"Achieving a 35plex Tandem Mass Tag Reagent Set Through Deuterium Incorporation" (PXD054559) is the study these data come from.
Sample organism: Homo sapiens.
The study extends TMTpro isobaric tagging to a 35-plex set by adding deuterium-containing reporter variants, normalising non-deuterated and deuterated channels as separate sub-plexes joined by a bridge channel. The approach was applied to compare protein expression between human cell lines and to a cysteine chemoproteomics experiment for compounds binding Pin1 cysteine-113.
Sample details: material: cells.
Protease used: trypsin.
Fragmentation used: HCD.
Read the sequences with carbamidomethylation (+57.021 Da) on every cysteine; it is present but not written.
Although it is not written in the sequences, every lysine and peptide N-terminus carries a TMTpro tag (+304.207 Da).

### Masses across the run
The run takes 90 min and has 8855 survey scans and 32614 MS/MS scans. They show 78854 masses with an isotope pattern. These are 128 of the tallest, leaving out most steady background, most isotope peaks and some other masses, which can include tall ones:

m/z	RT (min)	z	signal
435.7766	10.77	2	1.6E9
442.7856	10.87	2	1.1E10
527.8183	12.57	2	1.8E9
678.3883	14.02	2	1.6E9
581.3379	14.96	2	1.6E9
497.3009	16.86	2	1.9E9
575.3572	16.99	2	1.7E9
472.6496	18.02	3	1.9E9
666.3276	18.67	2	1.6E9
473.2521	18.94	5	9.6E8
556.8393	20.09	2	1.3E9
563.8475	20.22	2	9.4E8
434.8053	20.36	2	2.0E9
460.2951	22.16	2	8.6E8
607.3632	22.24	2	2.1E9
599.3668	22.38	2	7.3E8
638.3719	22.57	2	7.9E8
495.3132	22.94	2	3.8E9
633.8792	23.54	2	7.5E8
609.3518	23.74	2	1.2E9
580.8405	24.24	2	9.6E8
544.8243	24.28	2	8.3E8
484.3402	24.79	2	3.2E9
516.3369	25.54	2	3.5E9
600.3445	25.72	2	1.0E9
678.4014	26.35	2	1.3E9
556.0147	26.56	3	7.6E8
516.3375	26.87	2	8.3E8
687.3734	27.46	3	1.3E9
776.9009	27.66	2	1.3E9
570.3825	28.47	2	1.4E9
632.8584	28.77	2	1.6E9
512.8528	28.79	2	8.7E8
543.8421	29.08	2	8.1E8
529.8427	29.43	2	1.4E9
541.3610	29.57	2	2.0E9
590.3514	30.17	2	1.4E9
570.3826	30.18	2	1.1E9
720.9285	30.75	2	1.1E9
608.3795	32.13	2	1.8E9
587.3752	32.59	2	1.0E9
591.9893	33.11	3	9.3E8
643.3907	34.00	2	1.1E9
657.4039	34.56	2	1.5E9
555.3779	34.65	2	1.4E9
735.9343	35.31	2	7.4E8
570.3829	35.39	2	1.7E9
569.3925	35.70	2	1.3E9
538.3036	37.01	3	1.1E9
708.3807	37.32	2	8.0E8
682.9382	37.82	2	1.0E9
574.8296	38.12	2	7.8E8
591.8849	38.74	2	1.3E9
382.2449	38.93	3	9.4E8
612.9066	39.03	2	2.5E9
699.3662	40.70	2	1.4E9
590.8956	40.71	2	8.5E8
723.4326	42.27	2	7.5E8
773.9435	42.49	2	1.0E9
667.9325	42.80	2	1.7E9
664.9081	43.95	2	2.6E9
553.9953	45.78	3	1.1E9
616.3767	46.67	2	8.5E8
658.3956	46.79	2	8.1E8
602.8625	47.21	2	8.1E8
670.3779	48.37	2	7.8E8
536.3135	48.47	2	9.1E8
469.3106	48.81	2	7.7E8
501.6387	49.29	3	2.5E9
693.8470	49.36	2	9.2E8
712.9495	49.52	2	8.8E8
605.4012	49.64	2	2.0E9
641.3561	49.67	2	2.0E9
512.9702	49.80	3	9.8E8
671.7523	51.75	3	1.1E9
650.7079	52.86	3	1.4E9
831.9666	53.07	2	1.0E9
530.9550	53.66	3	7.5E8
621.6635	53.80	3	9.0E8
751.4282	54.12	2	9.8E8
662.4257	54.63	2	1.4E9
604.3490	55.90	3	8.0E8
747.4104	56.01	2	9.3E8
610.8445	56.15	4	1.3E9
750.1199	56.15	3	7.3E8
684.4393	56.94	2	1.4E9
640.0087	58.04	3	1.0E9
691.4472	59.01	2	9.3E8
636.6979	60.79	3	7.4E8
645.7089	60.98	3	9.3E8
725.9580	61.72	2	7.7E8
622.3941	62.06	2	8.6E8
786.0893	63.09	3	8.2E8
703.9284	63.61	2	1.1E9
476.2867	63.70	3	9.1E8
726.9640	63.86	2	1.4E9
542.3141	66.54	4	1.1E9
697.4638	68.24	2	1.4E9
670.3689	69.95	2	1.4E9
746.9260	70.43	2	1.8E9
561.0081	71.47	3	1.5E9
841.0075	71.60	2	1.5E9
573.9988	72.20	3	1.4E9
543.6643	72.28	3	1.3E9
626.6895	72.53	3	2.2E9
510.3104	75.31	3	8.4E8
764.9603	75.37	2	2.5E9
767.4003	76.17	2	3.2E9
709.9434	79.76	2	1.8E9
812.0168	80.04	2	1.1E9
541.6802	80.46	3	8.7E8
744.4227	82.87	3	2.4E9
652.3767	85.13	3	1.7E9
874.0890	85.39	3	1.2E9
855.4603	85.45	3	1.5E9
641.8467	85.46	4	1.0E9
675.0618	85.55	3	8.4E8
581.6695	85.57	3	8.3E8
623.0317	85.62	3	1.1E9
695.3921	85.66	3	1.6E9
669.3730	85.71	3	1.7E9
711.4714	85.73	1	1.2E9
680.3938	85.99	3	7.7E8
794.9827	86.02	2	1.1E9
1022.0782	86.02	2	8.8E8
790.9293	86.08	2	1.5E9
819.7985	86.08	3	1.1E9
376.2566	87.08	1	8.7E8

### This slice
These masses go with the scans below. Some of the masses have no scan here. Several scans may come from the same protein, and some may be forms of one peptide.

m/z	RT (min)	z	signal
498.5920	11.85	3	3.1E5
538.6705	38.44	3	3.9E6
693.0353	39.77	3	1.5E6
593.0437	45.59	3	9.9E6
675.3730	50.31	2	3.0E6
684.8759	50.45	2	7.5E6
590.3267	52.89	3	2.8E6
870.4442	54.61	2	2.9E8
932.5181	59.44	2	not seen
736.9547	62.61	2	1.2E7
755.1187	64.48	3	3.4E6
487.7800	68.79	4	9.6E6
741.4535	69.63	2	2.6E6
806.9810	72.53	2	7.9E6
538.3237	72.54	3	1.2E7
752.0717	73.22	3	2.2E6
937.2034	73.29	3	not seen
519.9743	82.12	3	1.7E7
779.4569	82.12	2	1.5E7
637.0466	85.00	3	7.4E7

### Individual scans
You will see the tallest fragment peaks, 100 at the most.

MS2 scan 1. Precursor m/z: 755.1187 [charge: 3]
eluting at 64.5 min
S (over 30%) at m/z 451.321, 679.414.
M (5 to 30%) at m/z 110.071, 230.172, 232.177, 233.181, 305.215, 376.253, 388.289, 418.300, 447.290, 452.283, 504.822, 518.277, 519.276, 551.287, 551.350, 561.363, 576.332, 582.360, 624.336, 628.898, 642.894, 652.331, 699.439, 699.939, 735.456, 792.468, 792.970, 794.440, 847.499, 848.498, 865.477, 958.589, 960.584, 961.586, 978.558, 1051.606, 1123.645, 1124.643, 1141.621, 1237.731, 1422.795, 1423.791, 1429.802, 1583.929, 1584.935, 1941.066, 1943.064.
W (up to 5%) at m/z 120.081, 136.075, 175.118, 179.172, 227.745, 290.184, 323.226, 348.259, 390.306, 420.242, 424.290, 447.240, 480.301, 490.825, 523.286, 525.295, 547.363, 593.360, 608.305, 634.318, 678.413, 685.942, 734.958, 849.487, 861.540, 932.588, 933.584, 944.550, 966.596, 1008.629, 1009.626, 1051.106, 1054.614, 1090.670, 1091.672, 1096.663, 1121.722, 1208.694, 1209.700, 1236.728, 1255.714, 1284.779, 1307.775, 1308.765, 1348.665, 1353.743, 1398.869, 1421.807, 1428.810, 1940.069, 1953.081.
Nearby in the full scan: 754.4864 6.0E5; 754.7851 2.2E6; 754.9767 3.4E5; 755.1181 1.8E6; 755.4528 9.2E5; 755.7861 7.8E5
Proposed sequence: AAEKLYLADPMK as its M+1 isotope
Assignment confidence: almost certain, 99%
Source protein: Signal recognition particle 9 kDa protein (SRP9, P49458)
Peak assignments: 136.075 [imm Y], 305.215 [whole tag], 348.259 [a1], 376.253 [b1], 447.290 [b2], 451.321 [y1], 504.822 [b4++], 561.363 [b5++], 576.332 [b3], 582.360 [y2], 642.894 [b6++], 679.414 [y3], 699.439 [b7++], 699.939 [b7++ M+1], 734.958 [b8++], 735.456 [b8++ M+1], 792.468 [b9++], 792.970 [b9++ M+1], 794.440 [y4], 865.477 [y5], 978.558 [y6], 1008.629 [b4], 1009.626 [b4 M+1], 1121.722 [b5], 1141.621 [y7], 1284.779 [b6], 1583.929 [b9], 1584.935 [b9 M+1]

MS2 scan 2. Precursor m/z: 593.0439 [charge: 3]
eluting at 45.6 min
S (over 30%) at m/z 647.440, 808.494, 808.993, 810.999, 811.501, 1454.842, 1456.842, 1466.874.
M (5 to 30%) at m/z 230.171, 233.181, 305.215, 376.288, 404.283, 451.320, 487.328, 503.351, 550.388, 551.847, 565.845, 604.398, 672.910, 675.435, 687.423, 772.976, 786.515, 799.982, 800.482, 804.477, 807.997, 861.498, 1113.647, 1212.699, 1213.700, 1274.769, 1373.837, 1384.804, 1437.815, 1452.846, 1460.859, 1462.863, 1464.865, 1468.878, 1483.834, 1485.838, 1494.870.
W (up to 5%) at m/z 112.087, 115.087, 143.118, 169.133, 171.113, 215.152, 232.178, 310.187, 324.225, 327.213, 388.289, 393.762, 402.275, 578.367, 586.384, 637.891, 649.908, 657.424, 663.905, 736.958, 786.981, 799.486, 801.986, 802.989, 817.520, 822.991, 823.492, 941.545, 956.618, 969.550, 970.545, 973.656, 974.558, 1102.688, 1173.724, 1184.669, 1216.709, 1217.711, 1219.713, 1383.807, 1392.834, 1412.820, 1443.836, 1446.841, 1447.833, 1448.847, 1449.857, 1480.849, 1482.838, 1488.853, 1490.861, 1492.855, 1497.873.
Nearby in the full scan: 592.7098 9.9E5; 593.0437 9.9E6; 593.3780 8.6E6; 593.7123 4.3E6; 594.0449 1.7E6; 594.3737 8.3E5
Proposed sequence: VVTAEGLRPVK
Assignment confidence: almost certain, 99%
Source protein: DNA damage-binding protein 1 (DDB1, Q16531)
Peak assignments: 112.087 [imm R-NH3], 305.215 [whole tag], 324.225 [y3++], 327.213 [internal GLR], 376.288 [a1], 393.762 [y4-NH3++], 402.275 [y4++], 404.283 [b1], 451.320 [y1], 487.328 [y6++], 503.351 [b2], 550.388 [y2], 551.847 [y7++], 565.845 [b8++], 578.367 [y8-H2O++], 586.384 [b3-H2O], 604.398 [b3], 637.891 [y9++], 647.440 [y3], 657.424 [b4-H2O], 663.905 [b10++], 675.435 [b4], 687.423 [y10++], 786.515 [y4-NH3], 804.477 [b5], 861.498 [b6], 956.618 [y6-NH3], 973.656 [y6], 1102.688 [y7], 1113.647 [b8-NH3], 1173.724 [y8], 1274.769 [y9], 1373.837 [y10]

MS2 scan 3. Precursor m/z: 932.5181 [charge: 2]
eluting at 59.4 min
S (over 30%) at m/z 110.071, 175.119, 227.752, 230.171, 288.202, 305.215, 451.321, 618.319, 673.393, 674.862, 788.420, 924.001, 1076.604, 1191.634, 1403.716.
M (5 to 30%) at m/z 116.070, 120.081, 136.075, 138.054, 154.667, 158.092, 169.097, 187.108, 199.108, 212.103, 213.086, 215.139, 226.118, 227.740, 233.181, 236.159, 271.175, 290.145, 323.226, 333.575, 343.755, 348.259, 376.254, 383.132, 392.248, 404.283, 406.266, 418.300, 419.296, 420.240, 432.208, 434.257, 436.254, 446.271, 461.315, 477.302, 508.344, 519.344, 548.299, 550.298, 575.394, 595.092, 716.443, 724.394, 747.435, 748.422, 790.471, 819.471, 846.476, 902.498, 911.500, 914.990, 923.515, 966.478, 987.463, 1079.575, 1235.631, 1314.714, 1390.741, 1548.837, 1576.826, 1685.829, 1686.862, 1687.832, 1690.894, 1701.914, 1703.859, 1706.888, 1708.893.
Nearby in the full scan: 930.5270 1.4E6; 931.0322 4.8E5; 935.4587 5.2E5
Proposed sequence: RPDDTAFQIVELR
Assignment confidence: almost certain, 99%
Source protein: SUN domain-containing protein 1 (SUN1, O94901)
Peak assignments: 120.081 [imm F], 158.092 [y1-NH3], 175.119 [y1], 271.175 [y2-NH3], 288.202 [y2], 305.215 [whole tag], 461.315 [b1], 618.319 [b8++], 673.393 [b3], 674.862 [b9++], 724.394 [b10++], 788.420 [b4], 923.515 [p-H2O++], 924.001 [p-NH3++], 1076.604 [y9], 1191.634 [y10], 1235.631 [b8], 1403.716 [y12], 1548.837 [a11], 1576.826 [b11]

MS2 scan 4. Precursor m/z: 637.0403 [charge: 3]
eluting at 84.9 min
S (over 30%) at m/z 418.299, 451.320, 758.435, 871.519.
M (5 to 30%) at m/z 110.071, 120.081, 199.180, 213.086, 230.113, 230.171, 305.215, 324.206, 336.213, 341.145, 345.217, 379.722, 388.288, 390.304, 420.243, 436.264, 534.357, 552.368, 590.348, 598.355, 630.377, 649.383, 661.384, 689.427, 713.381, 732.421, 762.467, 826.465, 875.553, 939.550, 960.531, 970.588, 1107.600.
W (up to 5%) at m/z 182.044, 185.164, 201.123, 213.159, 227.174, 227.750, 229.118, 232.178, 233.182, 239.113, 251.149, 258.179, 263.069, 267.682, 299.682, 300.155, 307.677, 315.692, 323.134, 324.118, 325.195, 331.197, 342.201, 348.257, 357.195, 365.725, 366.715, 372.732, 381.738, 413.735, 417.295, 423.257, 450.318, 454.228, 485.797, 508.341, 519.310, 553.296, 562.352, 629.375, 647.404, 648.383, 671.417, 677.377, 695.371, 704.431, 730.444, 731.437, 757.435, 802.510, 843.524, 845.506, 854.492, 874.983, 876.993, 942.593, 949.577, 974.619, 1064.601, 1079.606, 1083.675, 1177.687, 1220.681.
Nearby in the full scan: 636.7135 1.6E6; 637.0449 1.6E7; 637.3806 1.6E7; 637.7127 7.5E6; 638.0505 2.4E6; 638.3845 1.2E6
Proposed sequence: DVAAALDFLHTK
Assignment confidence: almost certain, 99%
Source protein: MAP kinase-interacting serine/threonine-protein kinase 1 (MKNK1, Q9BUB5)
Peak assignments: 110.071 [imm H], 120.081 [imm F], 267.682 [y2-H2O++], 300.155 [internal ALD], 305.215 [whole tag], 336.213 [y3-H2O++], 345.217 [y3++], 420.243 [b1], 451.320 [y1], 519.310 [b2], 534.357 [y2-H2O], 552.368 [y2], 562.352 [a3], 590.348 [b3], 661.384 [b4], 671.417 [y3-H2O], 689.427 [y3], 704.431 [a5], 732.421 [b5], 802.510 [y4], 845.506 [b6], 949.577 [y5], 960.531 [b7], 1064.601 [y6], 1079.606 [a8], 1107.600 [b8], 1177.687 [y7], 1220.681 [b9]
Further peaks fit a co-eluting peptide: IPDQLVILDM(ox)K (3+), giving 598.355 [y2], 630.377 [b3], 713.381 [y3], 758.435 [b4], 826.465 [y4], 871.519 [b5], 939.550 [y5], 970.588 [b6], 1083.675 [b7]

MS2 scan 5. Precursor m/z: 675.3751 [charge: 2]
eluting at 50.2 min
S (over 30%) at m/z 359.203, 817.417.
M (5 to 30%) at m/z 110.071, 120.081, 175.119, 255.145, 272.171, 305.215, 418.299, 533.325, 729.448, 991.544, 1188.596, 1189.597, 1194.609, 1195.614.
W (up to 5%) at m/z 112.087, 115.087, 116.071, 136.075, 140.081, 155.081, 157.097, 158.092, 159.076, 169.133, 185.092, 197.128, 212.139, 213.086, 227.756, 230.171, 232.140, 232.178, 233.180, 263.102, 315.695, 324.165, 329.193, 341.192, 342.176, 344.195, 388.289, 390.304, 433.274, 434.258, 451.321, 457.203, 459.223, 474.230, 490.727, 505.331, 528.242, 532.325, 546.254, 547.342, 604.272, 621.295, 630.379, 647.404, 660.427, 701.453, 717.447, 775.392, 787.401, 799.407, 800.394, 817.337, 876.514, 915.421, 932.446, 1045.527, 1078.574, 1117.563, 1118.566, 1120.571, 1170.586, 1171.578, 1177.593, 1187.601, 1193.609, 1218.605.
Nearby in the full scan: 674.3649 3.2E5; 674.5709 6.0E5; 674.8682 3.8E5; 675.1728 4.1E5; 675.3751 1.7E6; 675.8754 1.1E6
Proposed sequence: LDPVFDSPR
Assignment confidence: almost certain, 99%
Source protein: SUN domain-containing protein 1 (SUN1, O94901)
Peak assignments: 112.087 [imm R-NH3], 120.081 [imm F], 157.097 [internal SP-CO], 158.092 [y1-NH3], 169.133 [internal PV-CO], 175.119 [y1], 185.092 [internal SP], 197.128 [internal PV], 213.086 [internal DP], 255.145 [y2-NH3], 263.102 [internal FD], 272.171 [y2], 305.215 [whole tag], 341.192 [y3-H2O], 342.176 [y3-NH3], 344.195 [internal PVF], 359.203 [y3], 390.304 [a1], 418.299 [b1], 457.203 [y4-NH3], 459.223 [internal DPVF], 474.230 [y4], 505.331 [a2], 533.325 [b2], 546.254 [internal PVFDS], 604.272 [y5-NH3], 621.295 [y5], 630.379 [b3], 701.453 [a4], 729.448 [b4], 799.407 [y7-H2O], 800.394 [y7-NH3], 817.417 [y7], 876.514 [b5], 915.421 [y8-NH3], 932.446 [y8], 991.544 [b6], 1078.574 [b7]

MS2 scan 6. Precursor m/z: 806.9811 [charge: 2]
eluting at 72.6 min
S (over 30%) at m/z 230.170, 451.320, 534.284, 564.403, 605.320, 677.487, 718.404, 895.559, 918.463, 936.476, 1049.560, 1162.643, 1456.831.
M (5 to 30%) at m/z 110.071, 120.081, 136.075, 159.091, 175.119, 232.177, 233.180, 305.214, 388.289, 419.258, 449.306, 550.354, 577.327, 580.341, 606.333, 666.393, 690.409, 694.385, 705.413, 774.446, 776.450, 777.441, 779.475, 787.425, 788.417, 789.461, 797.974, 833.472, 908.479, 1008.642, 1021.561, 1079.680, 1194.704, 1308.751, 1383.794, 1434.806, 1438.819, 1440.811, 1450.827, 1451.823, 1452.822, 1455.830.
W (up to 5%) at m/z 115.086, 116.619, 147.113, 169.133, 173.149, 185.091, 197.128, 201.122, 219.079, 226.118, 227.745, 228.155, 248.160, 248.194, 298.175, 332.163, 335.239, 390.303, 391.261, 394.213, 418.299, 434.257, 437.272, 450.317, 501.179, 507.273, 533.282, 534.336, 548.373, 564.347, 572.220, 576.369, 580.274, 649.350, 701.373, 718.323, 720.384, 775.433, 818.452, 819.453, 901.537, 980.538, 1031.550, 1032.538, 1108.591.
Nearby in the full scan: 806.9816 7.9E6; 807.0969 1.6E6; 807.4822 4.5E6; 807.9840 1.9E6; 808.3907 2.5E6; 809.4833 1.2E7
Proposed sequence: NDALSMIIK
Assignment confidence: almost certain, 99%
Source protein: Ubiquitin carboxyl-terminal hydrolase 9X (USP9X, Q93008) (or a close relative)
Peak assignments: 201.122 [internal LS], 219.079 [internal SM], 305.214 [whole tag], 332.163 [internal LSM], 391.261 [a1], 419.258 [b1], 451.320 [y1], 534.284 [b2], 564.403 [y2], 577.327 [a3], 605.320 [b3], 677.487 [y3], 690.409 [a4], 701.373 [b4-NH3], 718.404 [b4], 787.425 [b5-H2O], 788.417 [b5-NH3], 797.974 [p-H2O++], 895.559 [y5], 908.479 [a6], 918.463 [b6-H2O], 936.476 [b6], 1008.642 [y6], 1021.561 [a7], 1031.550 [b7-H2O], 1032.538 [b7-NH3], 1049.560 [b7], 1079.680 [y7], 1162.643 [b8], 1194.704 [y8]

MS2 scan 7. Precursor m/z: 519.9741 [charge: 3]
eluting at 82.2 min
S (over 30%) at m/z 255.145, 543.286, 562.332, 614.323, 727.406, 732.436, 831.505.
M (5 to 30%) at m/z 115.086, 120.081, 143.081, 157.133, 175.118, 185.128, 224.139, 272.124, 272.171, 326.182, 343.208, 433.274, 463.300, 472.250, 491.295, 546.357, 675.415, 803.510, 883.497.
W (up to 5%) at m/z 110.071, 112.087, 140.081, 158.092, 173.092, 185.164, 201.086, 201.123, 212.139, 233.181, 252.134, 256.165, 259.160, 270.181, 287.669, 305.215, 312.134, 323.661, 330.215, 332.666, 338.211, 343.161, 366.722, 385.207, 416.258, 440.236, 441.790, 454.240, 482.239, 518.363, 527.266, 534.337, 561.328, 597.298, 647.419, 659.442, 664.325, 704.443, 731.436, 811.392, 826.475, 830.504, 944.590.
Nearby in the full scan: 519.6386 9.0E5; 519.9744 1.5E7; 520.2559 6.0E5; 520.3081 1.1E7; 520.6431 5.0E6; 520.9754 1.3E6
Proposed sequence: WALGVIAAEAPR
Assignment confidence: almost certain, 99%
Source protein: Tripartite motif-containing protein 72 (TRIM72, Q6ZMU5)
Peak assignments: 112.087 [imm R-NH3], 115.086 [internal AA-CO], 143.081 [internal AA], 157.133 [internal AL-CO], 158.092 [y1-NH3], 173.092 [internal AE-CO], 175.118 [y1], 185.128 [internal AL], 201.086 [internal AE], 255.145 [y2-NH3], 256.165 [internal IAA], 270.181 [internal LGV], 272.124 [internal AAE], 272.171 [y2], 305.215 [whole tag], 326.182 [y3-NH3], 343.161 [internal AAEA], 343.208 [y3], 385.207 [internal IAAE], 454.240 [y4-H2O], 463.300 [a1], 472.250 [y4], 491.295 [b1], 534.337 [a2], 543.286 [y5], 562.332 [b2], 597.298 [y6-NH3], 614.323 [y6], 647.419 [a3], 675.415 [b3], 704.443 [a4], 727.406 [y7], 732.436 [b4], 803.510 [a5], 826.475 [y8], 831.505 [b5], 883.497 [y9], 944.590 [b6]

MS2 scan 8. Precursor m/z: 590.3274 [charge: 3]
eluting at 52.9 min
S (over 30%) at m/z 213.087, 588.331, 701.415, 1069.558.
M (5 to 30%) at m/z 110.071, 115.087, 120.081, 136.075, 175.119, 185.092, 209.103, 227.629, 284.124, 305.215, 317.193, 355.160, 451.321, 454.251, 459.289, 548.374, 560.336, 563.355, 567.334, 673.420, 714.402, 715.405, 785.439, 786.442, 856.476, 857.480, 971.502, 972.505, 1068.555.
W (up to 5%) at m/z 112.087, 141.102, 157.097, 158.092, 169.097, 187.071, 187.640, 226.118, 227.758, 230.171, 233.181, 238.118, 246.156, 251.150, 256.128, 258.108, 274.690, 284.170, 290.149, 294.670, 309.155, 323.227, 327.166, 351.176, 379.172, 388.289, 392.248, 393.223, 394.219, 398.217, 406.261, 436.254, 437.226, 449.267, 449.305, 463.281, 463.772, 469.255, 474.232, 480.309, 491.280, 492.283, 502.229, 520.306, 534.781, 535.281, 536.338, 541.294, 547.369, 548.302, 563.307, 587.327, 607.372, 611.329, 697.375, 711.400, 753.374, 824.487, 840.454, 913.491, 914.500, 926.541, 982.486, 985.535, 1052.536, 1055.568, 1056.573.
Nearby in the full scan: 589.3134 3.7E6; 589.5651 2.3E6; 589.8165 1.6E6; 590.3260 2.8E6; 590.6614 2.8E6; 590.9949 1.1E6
Proposed sequence: PGEIPDAAFIHAAR
Assignment confidence: almost certain, 99%
Source protein: PAX3- and PAX7-binding protein 1 (PAXBP1, Q9Y5B6)
Peak assignments: 110.071 [imm H], 112.087 [imm R-NH3], 120.081 [imm F], 158.092 [y1-NH3], 175.119 [y1], 185.092 [internal PD-CO], 187.071 [internal GE], 209.103 [internal HA], 213.087 [internal PD], 227.629 [y4++], 246.156 [y2], 251.150 [internal IH], 258.108 [internal DAA], 284.124 [internal PDA], 284.170 [y5++], 290.149 [internal AAF], 305.215 [whole tag], 317.193 [y3], 355.160 [internal PDAA], 393.223 [y7++], 398.217 [internal FIH], 437.226 [y4-NH3], 454.251 [y4], 459.289 [b2], 469.255 [internal AFIH], 502.229 [internal PDAAF], 534.781 [y10++], 535.281 [y10++ M+1], 560.336 [a3], 567.334 [y5], 588.331 [b3], 673.420 [a4], 697.375 [y6-NH3], 701.415 [b4], 714.402 [y6], 785.439 [y7], 856.476 [y8], 857.480 [y8 M+1], 913.491 [b6], 914.500 [b6 M+1], 971.502 [y9], 1055.568 [b8], 1068.555 [y10]

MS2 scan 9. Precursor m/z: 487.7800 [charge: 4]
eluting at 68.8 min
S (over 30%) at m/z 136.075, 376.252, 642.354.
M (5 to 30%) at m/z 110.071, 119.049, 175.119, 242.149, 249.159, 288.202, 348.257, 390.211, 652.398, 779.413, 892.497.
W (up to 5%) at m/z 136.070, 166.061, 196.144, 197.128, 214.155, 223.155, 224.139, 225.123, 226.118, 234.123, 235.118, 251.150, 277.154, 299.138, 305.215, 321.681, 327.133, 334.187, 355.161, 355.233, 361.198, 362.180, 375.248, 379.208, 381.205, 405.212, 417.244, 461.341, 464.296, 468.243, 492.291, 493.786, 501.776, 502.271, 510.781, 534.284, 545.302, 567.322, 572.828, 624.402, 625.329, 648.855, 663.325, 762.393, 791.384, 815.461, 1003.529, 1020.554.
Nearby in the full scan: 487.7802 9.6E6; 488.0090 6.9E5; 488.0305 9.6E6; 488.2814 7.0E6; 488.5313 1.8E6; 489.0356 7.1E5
Proposed sequence: ALYYLQIHPQELR
Assignment confidence: almost certain, 99%
Source protein: DNA damage-binding protein 1 (DDB1, Q16531)
Peak assignments: 110.071 [imm H], 136.075 [imm Y], 175.119 [y1], 214.155 [internal LQ-CO], 223.155 [internal IH-CO], 226.118 [internal PQ], 235.118 [internal HP], 242.149 [internal LQ], 249.159 [internal LY-CO], 251.150 [internal IH], 277.154 [internal LY], 288.202 [y2], 299.138 [internal YY-CO], 305.215 [whole tag], 321.681 [y5++], 327.133 [internal YY], 348.257 [a1], 355.161 [internal PQE], 355.233 [internal LQI], 376.252 [b1], 379.208 [internal QIH], 381.205 [y6-H2O++], 390.211 [y6++], 405.212 [internal YLQ], 417.244 [y3], 461.341 [a2], 468.243 [internal PQEL], 492.291 [internal LQIH], 501.776 [y8-H2O++], 502.271 [y8-NH3++], 510.781 [y8++], 545.302 [y4], 567.322 [y9++], 624.402 [a3], 625.329 [y5-NH3], 642.354 [y5], 648.855 [y10++], 652.398 [b3], 762.393 [y6-NH3], 779.413 [y6], 815.461 [b4], 892.497 [y7], 1003.529 [y8-NH3], 1020.554 [y8]

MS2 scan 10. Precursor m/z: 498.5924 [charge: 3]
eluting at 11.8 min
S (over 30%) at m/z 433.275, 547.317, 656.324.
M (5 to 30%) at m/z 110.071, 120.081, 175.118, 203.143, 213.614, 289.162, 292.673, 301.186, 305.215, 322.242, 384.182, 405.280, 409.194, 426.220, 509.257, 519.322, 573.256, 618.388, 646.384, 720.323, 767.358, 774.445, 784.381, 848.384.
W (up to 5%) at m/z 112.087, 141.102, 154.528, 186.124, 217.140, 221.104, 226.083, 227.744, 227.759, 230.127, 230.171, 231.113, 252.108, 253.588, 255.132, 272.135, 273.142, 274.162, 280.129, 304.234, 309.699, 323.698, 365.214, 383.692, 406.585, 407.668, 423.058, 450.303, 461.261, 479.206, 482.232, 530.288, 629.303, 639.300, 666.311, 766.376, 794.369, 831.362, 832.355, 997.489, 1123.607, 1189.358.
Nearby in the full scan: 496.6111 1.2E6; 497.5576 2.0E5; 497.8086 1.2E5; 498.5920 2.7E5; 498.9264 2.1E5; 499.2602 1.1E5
Proposed sequence: QNVQFM(ox)HNR
Assignment confidence: almost certain, 99%
Source protein: Ubiquitin carboxyl-terminal hydrolase 9X (USP9X, Q93008)
Peak assignments: 110.071 [imm H], 112.087 [imm R-NH3], 120.081 [imm F], 175.118 [y1], 213.614 [y3++], 252.108 [internal HN], 272.135 [y2-NH3], 289.162 [y2], 305.215 [whole tag], 405.280 [a1], 409.194 [y3-NH3], 426.220 [y3], 433.275 [b1], 509.257 [y4-CH4SO], 519.322 [a2], 530.288 [b2-NH3], 547.317 [b2], 573.256 [y4], 618.388 [a3], 646.384 [b3], 656.324 [y5-CH4SO], 720.323 [y5], 774.445 [b4], 784.381 [y6-CH4SO], 831.362 [y6-NH3], 848.384 [y6]

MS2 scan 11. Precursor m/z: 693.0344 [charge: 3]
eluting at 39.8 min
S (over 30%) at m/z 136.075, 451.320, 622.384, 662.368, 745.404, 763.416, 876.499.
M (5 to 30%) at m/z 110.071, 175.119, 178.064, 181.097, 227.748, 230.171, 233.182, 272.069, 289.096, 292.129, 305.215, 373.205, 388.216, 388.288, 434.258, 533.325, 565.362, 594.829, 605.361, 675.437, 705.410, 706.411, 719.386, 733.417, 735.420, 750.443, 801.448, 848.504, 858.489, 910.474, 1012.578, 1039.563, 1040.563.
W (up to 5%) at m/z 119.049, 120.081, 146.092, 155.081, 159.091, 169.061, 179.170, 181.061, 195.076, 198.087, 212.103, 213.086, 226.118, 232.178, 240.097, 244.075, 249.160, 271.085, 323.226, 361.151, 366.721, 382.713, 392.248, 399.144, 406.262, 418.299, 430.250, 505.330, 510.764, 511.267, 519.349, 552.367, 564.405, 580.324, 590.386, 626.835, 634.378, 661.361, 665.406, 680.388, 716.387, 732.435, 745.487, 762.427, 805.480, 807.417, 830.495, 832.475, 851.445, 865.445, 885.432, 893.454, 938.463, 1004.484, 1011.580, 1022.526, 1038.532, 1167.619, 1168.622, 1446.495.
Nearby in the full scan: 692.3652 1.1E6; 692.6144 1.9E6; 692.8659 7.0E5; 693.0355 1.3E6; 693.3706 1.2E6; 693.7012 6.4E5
Proposed sequence: EVETLYQCQGNK
Assignment confidence: almost certain, 99%
Source protein: MAP kinase-interacting serine/threonine-protein kinase 1 (MKNK1, Q9BUB5)
Peak assignments: 136.075 [imm Y], 289.096 [internal QC], 292.129 [internal YQ], 305.215 [whole tag], 406.262 [a1], 434.258 [b1], 451.320 [y1], 505.330 [a2], 533.325 [b2], 565.362 [y2], 605.361 [y3-NH3], 622.384 [y3], 634.378 [a3], 662.368 [b3], 732.435 [y4-H2O], 733.417 [y4-NH3], 735.420 [a4], 745.404 [b4-H2O], 750.443 [y4], 763.416 [b4], 848.504 [a5], 858.489 [b5-H2O], 876.499 [b5], 893.454 [y5-NH3], 910.474 [y5], 1038.532 [y6], 1039.563 [b6], 1040.563 [b6 M+1], 1167.619 [b7]

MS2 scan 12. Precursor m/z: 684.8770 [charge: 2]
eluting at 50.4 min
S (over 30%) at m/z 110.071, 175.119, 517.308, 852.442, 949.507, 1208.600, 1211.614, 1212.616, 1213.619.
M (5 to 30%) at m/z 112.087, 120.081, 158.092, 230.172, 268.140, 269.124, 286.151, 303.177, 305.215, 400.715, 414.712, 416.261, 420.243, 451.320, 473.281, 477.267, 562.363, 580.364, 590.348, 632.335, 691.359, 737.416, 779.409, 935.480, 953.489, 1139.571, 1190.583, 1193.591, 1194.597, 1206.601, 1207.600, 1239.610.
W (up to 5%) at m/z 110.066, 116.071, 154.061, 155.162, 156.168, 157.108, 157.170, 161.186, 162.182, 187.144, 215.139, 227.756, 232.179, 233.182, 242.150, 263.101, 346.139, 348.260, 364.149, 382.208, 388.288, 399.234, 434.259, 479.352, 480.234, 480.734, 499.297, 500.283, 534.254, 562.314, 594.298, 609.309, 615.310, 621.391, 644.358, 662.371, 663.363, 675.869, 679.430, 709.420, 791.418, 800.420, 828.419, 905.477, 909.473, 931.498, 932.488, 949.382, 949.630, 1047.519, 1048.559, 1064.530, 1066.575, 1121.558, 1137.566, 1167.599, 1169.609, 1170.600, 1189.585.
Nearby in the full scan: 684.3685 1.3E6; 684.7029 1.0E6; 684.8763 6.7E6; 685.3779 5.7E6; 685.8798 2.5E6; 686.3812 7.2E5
Proposed sequence: DGLFDTIQR
Assignment confidence: almost certain, 99%
Source protein: Ubiquitin carboxyl-terminal hydrolase 9X (USP9X, Q93008) (or a close relative)
Peak assignments: 112.087 [imm R-NH3], 120.081 [imm F], 157.108 [y1-H2O], 158.092 [y1-NH3], 175.119 [y1], 187.144 [internal TI-CO], 215.139 [internal TI], 242.150 [internal IQ], 263.101 [internal FD], 286.151 [y2-NH3], 303.177 [y2], 305.215 [whole tag], 346.139 [internal FDT-H2O], 364.149 [internal FDT], 399.234 [y3-NH3], 416.261 [y3], 420.243 [b1], 477.267 [b2], 499.297 [y4-H2O], 500.283 [y4-NH3], 517.308 [y4], 590.348 [b3], 615.310 [y5-NH3], 632.335 [y5], 675.869 [p-H2O++], 709.420 [a4], 737.416 [b4], 779.409 [y6], 852.442 [b5], 931.498 [y8-H2O], 932.488 [y8-NH3], 935.480 [b6-H2O], 949.507 [y8], 953.489 [b6], 1048.559 [b7-H2O], 1066.575 [b7]

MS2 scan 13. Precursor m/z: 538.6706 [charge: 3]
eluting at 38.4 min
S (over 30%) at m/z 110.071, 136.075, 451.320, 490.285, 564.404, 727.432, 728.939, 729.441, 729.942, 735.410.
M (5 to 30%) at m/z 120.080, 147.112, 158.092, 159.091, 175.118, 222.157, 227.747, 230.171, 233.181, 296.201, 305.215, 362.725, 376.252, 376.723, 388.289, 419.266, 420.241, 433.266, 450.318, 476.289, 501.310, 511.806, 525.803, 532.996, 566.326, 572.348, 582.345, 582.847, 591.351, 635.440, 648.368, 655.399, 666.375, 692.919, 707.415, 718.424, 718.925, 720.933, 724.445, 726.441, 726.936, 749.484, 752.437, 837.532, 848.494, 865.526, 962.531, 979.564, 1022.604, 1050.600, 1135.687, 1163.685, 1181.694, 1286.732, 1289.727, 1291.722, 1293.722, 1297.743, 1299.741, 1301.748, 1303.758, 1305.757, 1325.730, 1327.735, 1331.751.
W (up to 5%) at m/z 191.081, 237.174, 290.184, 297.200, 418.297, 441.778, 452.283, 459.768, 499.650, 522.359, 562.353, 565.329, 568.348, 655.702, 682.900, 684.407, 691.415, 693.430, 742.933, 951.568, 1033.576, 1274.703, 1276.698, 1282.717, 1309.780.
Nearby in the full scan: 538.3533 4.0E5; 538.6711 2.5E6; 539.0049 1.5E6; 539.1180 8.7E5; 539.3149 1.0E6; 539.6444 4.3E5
Proposed sequence: RGAYLNALK
Assignment confidence: almost certain, 99%
Source protein: Ubiquitin carboxyl-terminal hydrolase 9X (USP9X, Q93008) (or a close relative)
Peak assignments: 136.075 [imm Y], 305.215 [whole tag], 376.723 [b4++], 433.266 [b5++], 451.320 [y1], 490.285 [b6++], 501.310 [b2-NH3], 525.803 [b7++], 532.996 [p-NH3+++], 564.404 [y2], 572.348 [b3-NH3], 582.345 [b8++], 582.847 [b8++ M+1], 635.440 [y3], 724.445 [a4], 735.410 [b4-NH3], 749.484 [y4], 752.437 [b4], 837.532 [a5], 848.494 [b5-NH3], 865.526 [b5], 951.568 [a6], 962.531 [b6-NH3], 979.564 [b6], 1022.604 [a7], 1033.576 [b7-NH3], 1050.600 [b7], 1135.687 [a8], 1163.685 [b8]

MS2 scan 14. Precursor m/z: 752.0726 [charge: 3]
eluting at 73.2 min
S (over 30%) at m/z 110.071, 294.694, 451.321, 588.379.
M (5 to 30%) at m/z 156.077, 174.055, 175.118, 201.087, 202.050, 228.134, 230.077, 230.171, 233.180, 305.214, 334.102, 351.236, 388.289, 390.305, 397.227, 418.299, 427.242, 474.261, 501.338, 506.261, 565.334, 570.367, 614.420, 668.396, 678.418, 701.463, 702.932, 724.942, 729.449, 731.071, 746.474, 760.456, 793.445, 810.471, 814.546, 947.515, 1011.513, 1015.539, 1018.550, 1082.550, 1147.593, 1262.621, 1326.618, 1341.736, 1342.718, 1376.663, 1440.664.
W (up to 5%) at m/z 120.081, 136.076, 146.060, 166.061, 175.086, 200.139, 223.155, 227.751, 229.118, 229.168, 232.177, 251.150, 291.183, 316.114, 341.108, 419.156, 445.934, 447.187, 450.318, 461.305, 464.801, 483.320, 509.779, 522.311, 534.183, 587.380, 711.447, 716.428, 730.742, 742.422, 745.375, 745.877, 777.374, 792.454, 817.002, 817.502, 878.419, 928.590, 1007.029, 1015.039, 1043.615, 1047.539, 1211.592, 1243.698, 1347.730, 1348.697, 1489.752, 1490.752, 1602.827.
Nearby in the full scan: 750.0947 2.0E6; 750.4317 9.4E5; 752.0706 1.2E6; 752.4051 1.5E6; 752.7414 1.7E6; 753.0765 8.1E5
Proposed sequence: LM(ox)LDW(diox)AEDNLIHK
Assignment confidence: highly likely, 90%
Source protein: NACHT, LRR and PYD domains-containing protein 2 (NLRP2, Q9NX02)
Peak assignments: 110.071 [imm H], 200.139 [internal NL-CO], 201.087 [internal AE], 223.155 [internal IH-CO], 228.134 [internal NL], 229.118 [internal LD], 230.077 [internal DN], 251.150 [internal IH], 294.694 [y2++], 305.214 [whole tag], 316.114 [internal AED], 334.102 [internal DW(diox)], 351.236 [y3++], 390.305 [a1], 418.299 [b1], 419.156 [internal W(diox)AE], 447.187 [internal LDW(diox)], 451.321 [y1], 464.801 [y5++], 501.338 [b2-CH4SO], 522.311 [y6++], 534.183 [internal DW(diox)AE], 565.334 [b2], 570.367 [y2-H2O], 588.379 [y2], 614.420 [b3-CH4SO], 678.418 [b3], 701.463 [y3], 729.449 [b4-CH4SO], 730.742 [p-CH4SO+++], 731.071 [p-CH4SO+++ M+1], 793.445 [b4], 814.546 [y4], 928.590 [y5], 947.515 [b5-CH4SO], 1011.513 [b5], 1018.550 [b6-CH4SO], 1043.615 [y6], 1082.550 [b6], 1147.593 [b7-CH4SO], 1211.592 [b7], 1243.698 [y8], 1262.621 [b8-CH4SO], 1326.618 [b8], 1376.663 [b9-CH4SO], 1440.664 [b9], 1489.752 [b10-CH4SO], 1490.752 [b10-CH4SO M+1], 1602.827 [b11-CH4SO]

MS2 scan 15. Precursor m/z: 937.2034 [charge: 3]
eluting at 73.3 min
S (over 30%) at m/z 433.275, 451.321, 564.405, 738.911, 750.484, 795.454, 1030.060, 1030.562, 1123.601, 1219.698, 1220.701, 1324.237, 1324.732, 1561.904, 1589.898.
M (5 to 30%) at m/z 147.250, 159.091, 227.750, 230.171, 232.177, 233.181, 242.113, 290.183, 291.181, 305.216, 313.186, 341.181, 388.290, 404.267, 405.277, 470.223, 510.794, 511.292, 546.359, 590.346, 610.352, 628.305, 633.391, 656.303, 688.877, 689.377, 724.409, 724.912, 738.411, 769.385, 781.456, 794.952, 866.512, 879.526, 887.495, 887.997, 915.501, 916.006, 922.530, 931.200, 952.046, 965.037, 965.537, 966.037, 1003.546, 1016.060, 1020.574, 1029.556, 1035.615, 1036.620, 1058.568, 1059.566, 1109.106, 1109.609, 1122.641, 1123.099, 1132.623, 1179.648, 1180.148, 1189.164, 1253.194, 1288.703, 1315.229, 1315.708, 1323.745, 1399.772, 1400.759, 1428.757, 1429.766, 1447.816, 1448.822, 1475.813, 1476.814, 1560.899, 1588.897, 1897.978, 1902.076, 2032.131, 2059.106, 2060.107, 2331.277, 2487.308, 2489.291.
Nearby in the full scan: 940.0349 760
Proposed sequence: QLSSSGRPTASVIPSGVEWIK as its M+2 isotope
Assignment confidence: almost certain, 99%
Source protein: Sulfide:quinone oxidoreductase, mitochondrial (SQOR, Q9Y6N5)
Peak assignments: 159.091 [imm W], 242.113 [internal PSG], 305.216 [whole tag], 341.181 [internal PSGV], 405.277 [a1], 433.275 [b1], 451.321 [y1], 470.223 [internal PSGVE], 510.794 [b7++], 511.292 [b7++ M+1], 546.359 [b2], 564.405 [y2], 610.352 [y8++], 633.391 [b3], 656.303 [internal PSGVEW], 688.877 [b11++], 689.377 [b11++ M+1], 738.411 [b12++], 738.911 [b12++ M+1], 750.484 [y3], 794.952 [b13++], 795.454 [y12++], 879.526 [y4], 915.501 [b16++], 916.006 [b16++ M+1], 965.037 [b17++], 965.537 [b17++ M+1], 966.037 [b17++ M+2], 1003.546 [b7-NH3], 1020.574 [b7], 1029.556 [b18++], 1030.060 [b18++ M+1], 1030.562 [b18++ M+2], 1035.615 [y6], 1036.620 [y6 M+1], 1122.641 [y7], 1123.099 [y19-NH3++], 1123.601 [y19-NH3++ M+1], 1179.648 [y20-NH3++], 1180.148 [y20-NH3++ M+1], 1219.698 [y8], 1220.701 [y8 M+1], 1447.816 [a12], 1448.822 [a12 M+1], 1475.813 [b12], 1476.814 [b12 M+1], 1560.899 [a13], 1561.904 [a13 M+1], 1588.897 [b13], 1589.898 [y12]

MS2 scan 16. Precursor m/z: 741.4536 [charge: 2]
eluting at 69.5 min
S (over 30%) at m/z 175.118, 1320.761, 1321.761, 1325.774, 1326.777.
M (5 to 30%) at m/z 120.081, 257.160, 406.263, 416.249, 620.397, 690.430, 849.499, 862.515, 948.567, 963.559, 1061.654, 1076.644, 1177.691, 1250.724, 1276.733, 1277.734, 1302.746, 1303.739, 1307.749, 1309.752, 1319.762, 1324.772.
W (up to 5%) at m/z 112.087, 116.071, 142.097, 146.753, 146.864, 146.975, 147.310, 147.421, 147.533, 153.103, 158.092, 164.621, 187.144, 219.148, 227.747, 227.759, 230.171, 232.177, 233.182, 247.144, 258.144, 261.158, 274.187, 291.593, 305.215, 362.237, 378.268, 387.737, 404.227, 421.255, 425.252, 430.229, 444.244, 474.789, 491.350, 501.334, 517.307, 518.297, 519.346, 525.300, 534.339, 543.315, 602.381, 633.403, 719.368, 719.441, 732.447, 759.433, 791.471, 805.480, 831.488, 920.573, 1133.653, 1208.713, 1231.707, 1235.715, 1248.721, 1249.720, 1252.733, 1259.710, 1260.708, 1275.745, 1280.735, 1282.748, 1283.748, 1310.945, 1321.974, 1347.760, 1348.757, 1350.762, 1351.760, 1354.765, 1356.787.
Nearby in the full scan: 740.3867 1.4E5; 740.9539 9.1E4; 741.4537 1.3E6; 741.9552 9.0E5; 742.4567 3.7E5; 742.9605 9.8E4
Proposed sequence: TITATGVLFVR
Assignment confidence: almost certain, 99%
Source protein: Tyrosine-protein kinase transmembrane receptor ROR2 (ROR2, Q01974)
Peak assignments: 112.087 [imm R-NH3], 120.081 [imm F], 158.092 [y1-NH3], 175.118 [y1], 257.160 [y2-NH3], 258.144 [internal TGV], 274.187 [y2], 305.215 [whole tag], 378.268 [a1], 404.227 [y3-NH3], 406.263 [b1], 421.255 [y3], 491.350 [a2], 501.334 [b2-H2O], 517.307 [y4-NH3], 519.346 [b2], 534.339 [y4], 602.381 [b3-H2O], 620.397 [b3], 633.403 [y5], 690.430 [y6], 732.447 [p-H2O++], 791.471 [y7], 831.488 [b6-H2O], 849.499 [b6], 862.515 [y8], 920.573 [a7], 948.567 [b7], 963.559 [y9], 1061.654 [b8], 1076.644 [y10], 1208.713 [b9]

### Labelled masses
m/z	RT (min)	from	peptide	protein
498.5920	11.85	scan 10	QNVQFM(ox)HNR	USP9X
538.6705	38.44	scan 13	RGAYLNALK	USP9X (or a close relative)
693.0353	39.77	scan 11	EVETLYQCQGNK	MKNK1
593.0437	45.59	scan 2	VVTAEGLRPVK	DDB1
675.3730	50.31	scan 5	LDPVFDSPR	SUN1
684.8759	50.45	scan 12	DGLFDTIQR	USP9X (or a close relative)
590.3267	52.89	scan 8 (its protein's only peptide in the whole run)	PGEIPDAAFIHAAR	PAXBP1 (rests on one peptide)
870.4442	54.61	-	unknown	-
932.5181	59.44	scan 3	RPDDTAFQIVELR	SUN1
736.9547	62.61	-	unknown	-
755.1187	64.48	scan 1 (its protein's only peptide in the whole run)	AAEKLYLADPMK as its M+1 isotope	SRP9 (rests on one peptide)
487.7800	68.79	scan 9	ALYYLQIHPQELR	DDB1
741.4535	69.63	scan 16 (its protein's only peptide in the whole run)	TITATGVLFVR	ROR2 (rests on one peptide)
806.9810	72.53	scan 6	NDALSMIIK	USP9X (or a close relative)
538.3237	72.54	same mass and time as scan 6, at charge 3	NDALSMIIK	USP9X (or a close relative)
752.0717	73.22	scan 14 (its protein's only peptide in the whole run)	LM(ox)LDW(diox)AEDNLIHK	NLRP2 (rests on one peptide)
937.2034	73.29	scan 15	QLSSSGRPTASVIPSGVEWIK as its M+2 isotope	SQOR
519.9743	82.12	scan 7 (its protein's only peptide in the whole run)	WALGVIAAEAPR	TRIM72 (rests on one peptide)
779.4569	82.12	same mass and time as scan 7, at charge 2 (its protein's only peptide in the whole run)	WALGVIAAEAPR	TRIM72 (rests on one peptide)
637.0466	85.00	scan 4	DVAAALDFLHTK	MKNK1

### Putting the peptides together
- Scans 2 and 9: 2 peptides of DNA damage-binding protein 1 (DDB1, Q16531). These scans cover residues 43-53 and 515-527 of its 1140 residues.
- Scans 3 and 5: 2 peptides of SUN domain-containing protein 1 (SUN1, O94901). These scans cover residues 42-50 and 749-761 of its 785 residues.
- Scans 4 and 11: 2 peptides of MAP kinase-interacting serine/threonine-protein kinase 1 (MKNK1, Q9BUB5). These scans cover residues 94-105 and 153-164 of its 465 residues.
- Scans 6, 10, 12 and 13: 4 peptides of Ubiquitin carboxyl-terminal hydrolase 9X (USP9X, Q93008). These scans cover residues 304-312, 1145-1153, 1994-2002 and 2367-2375 of its 2554 residues. 3 of the peptides could also come from a close relative.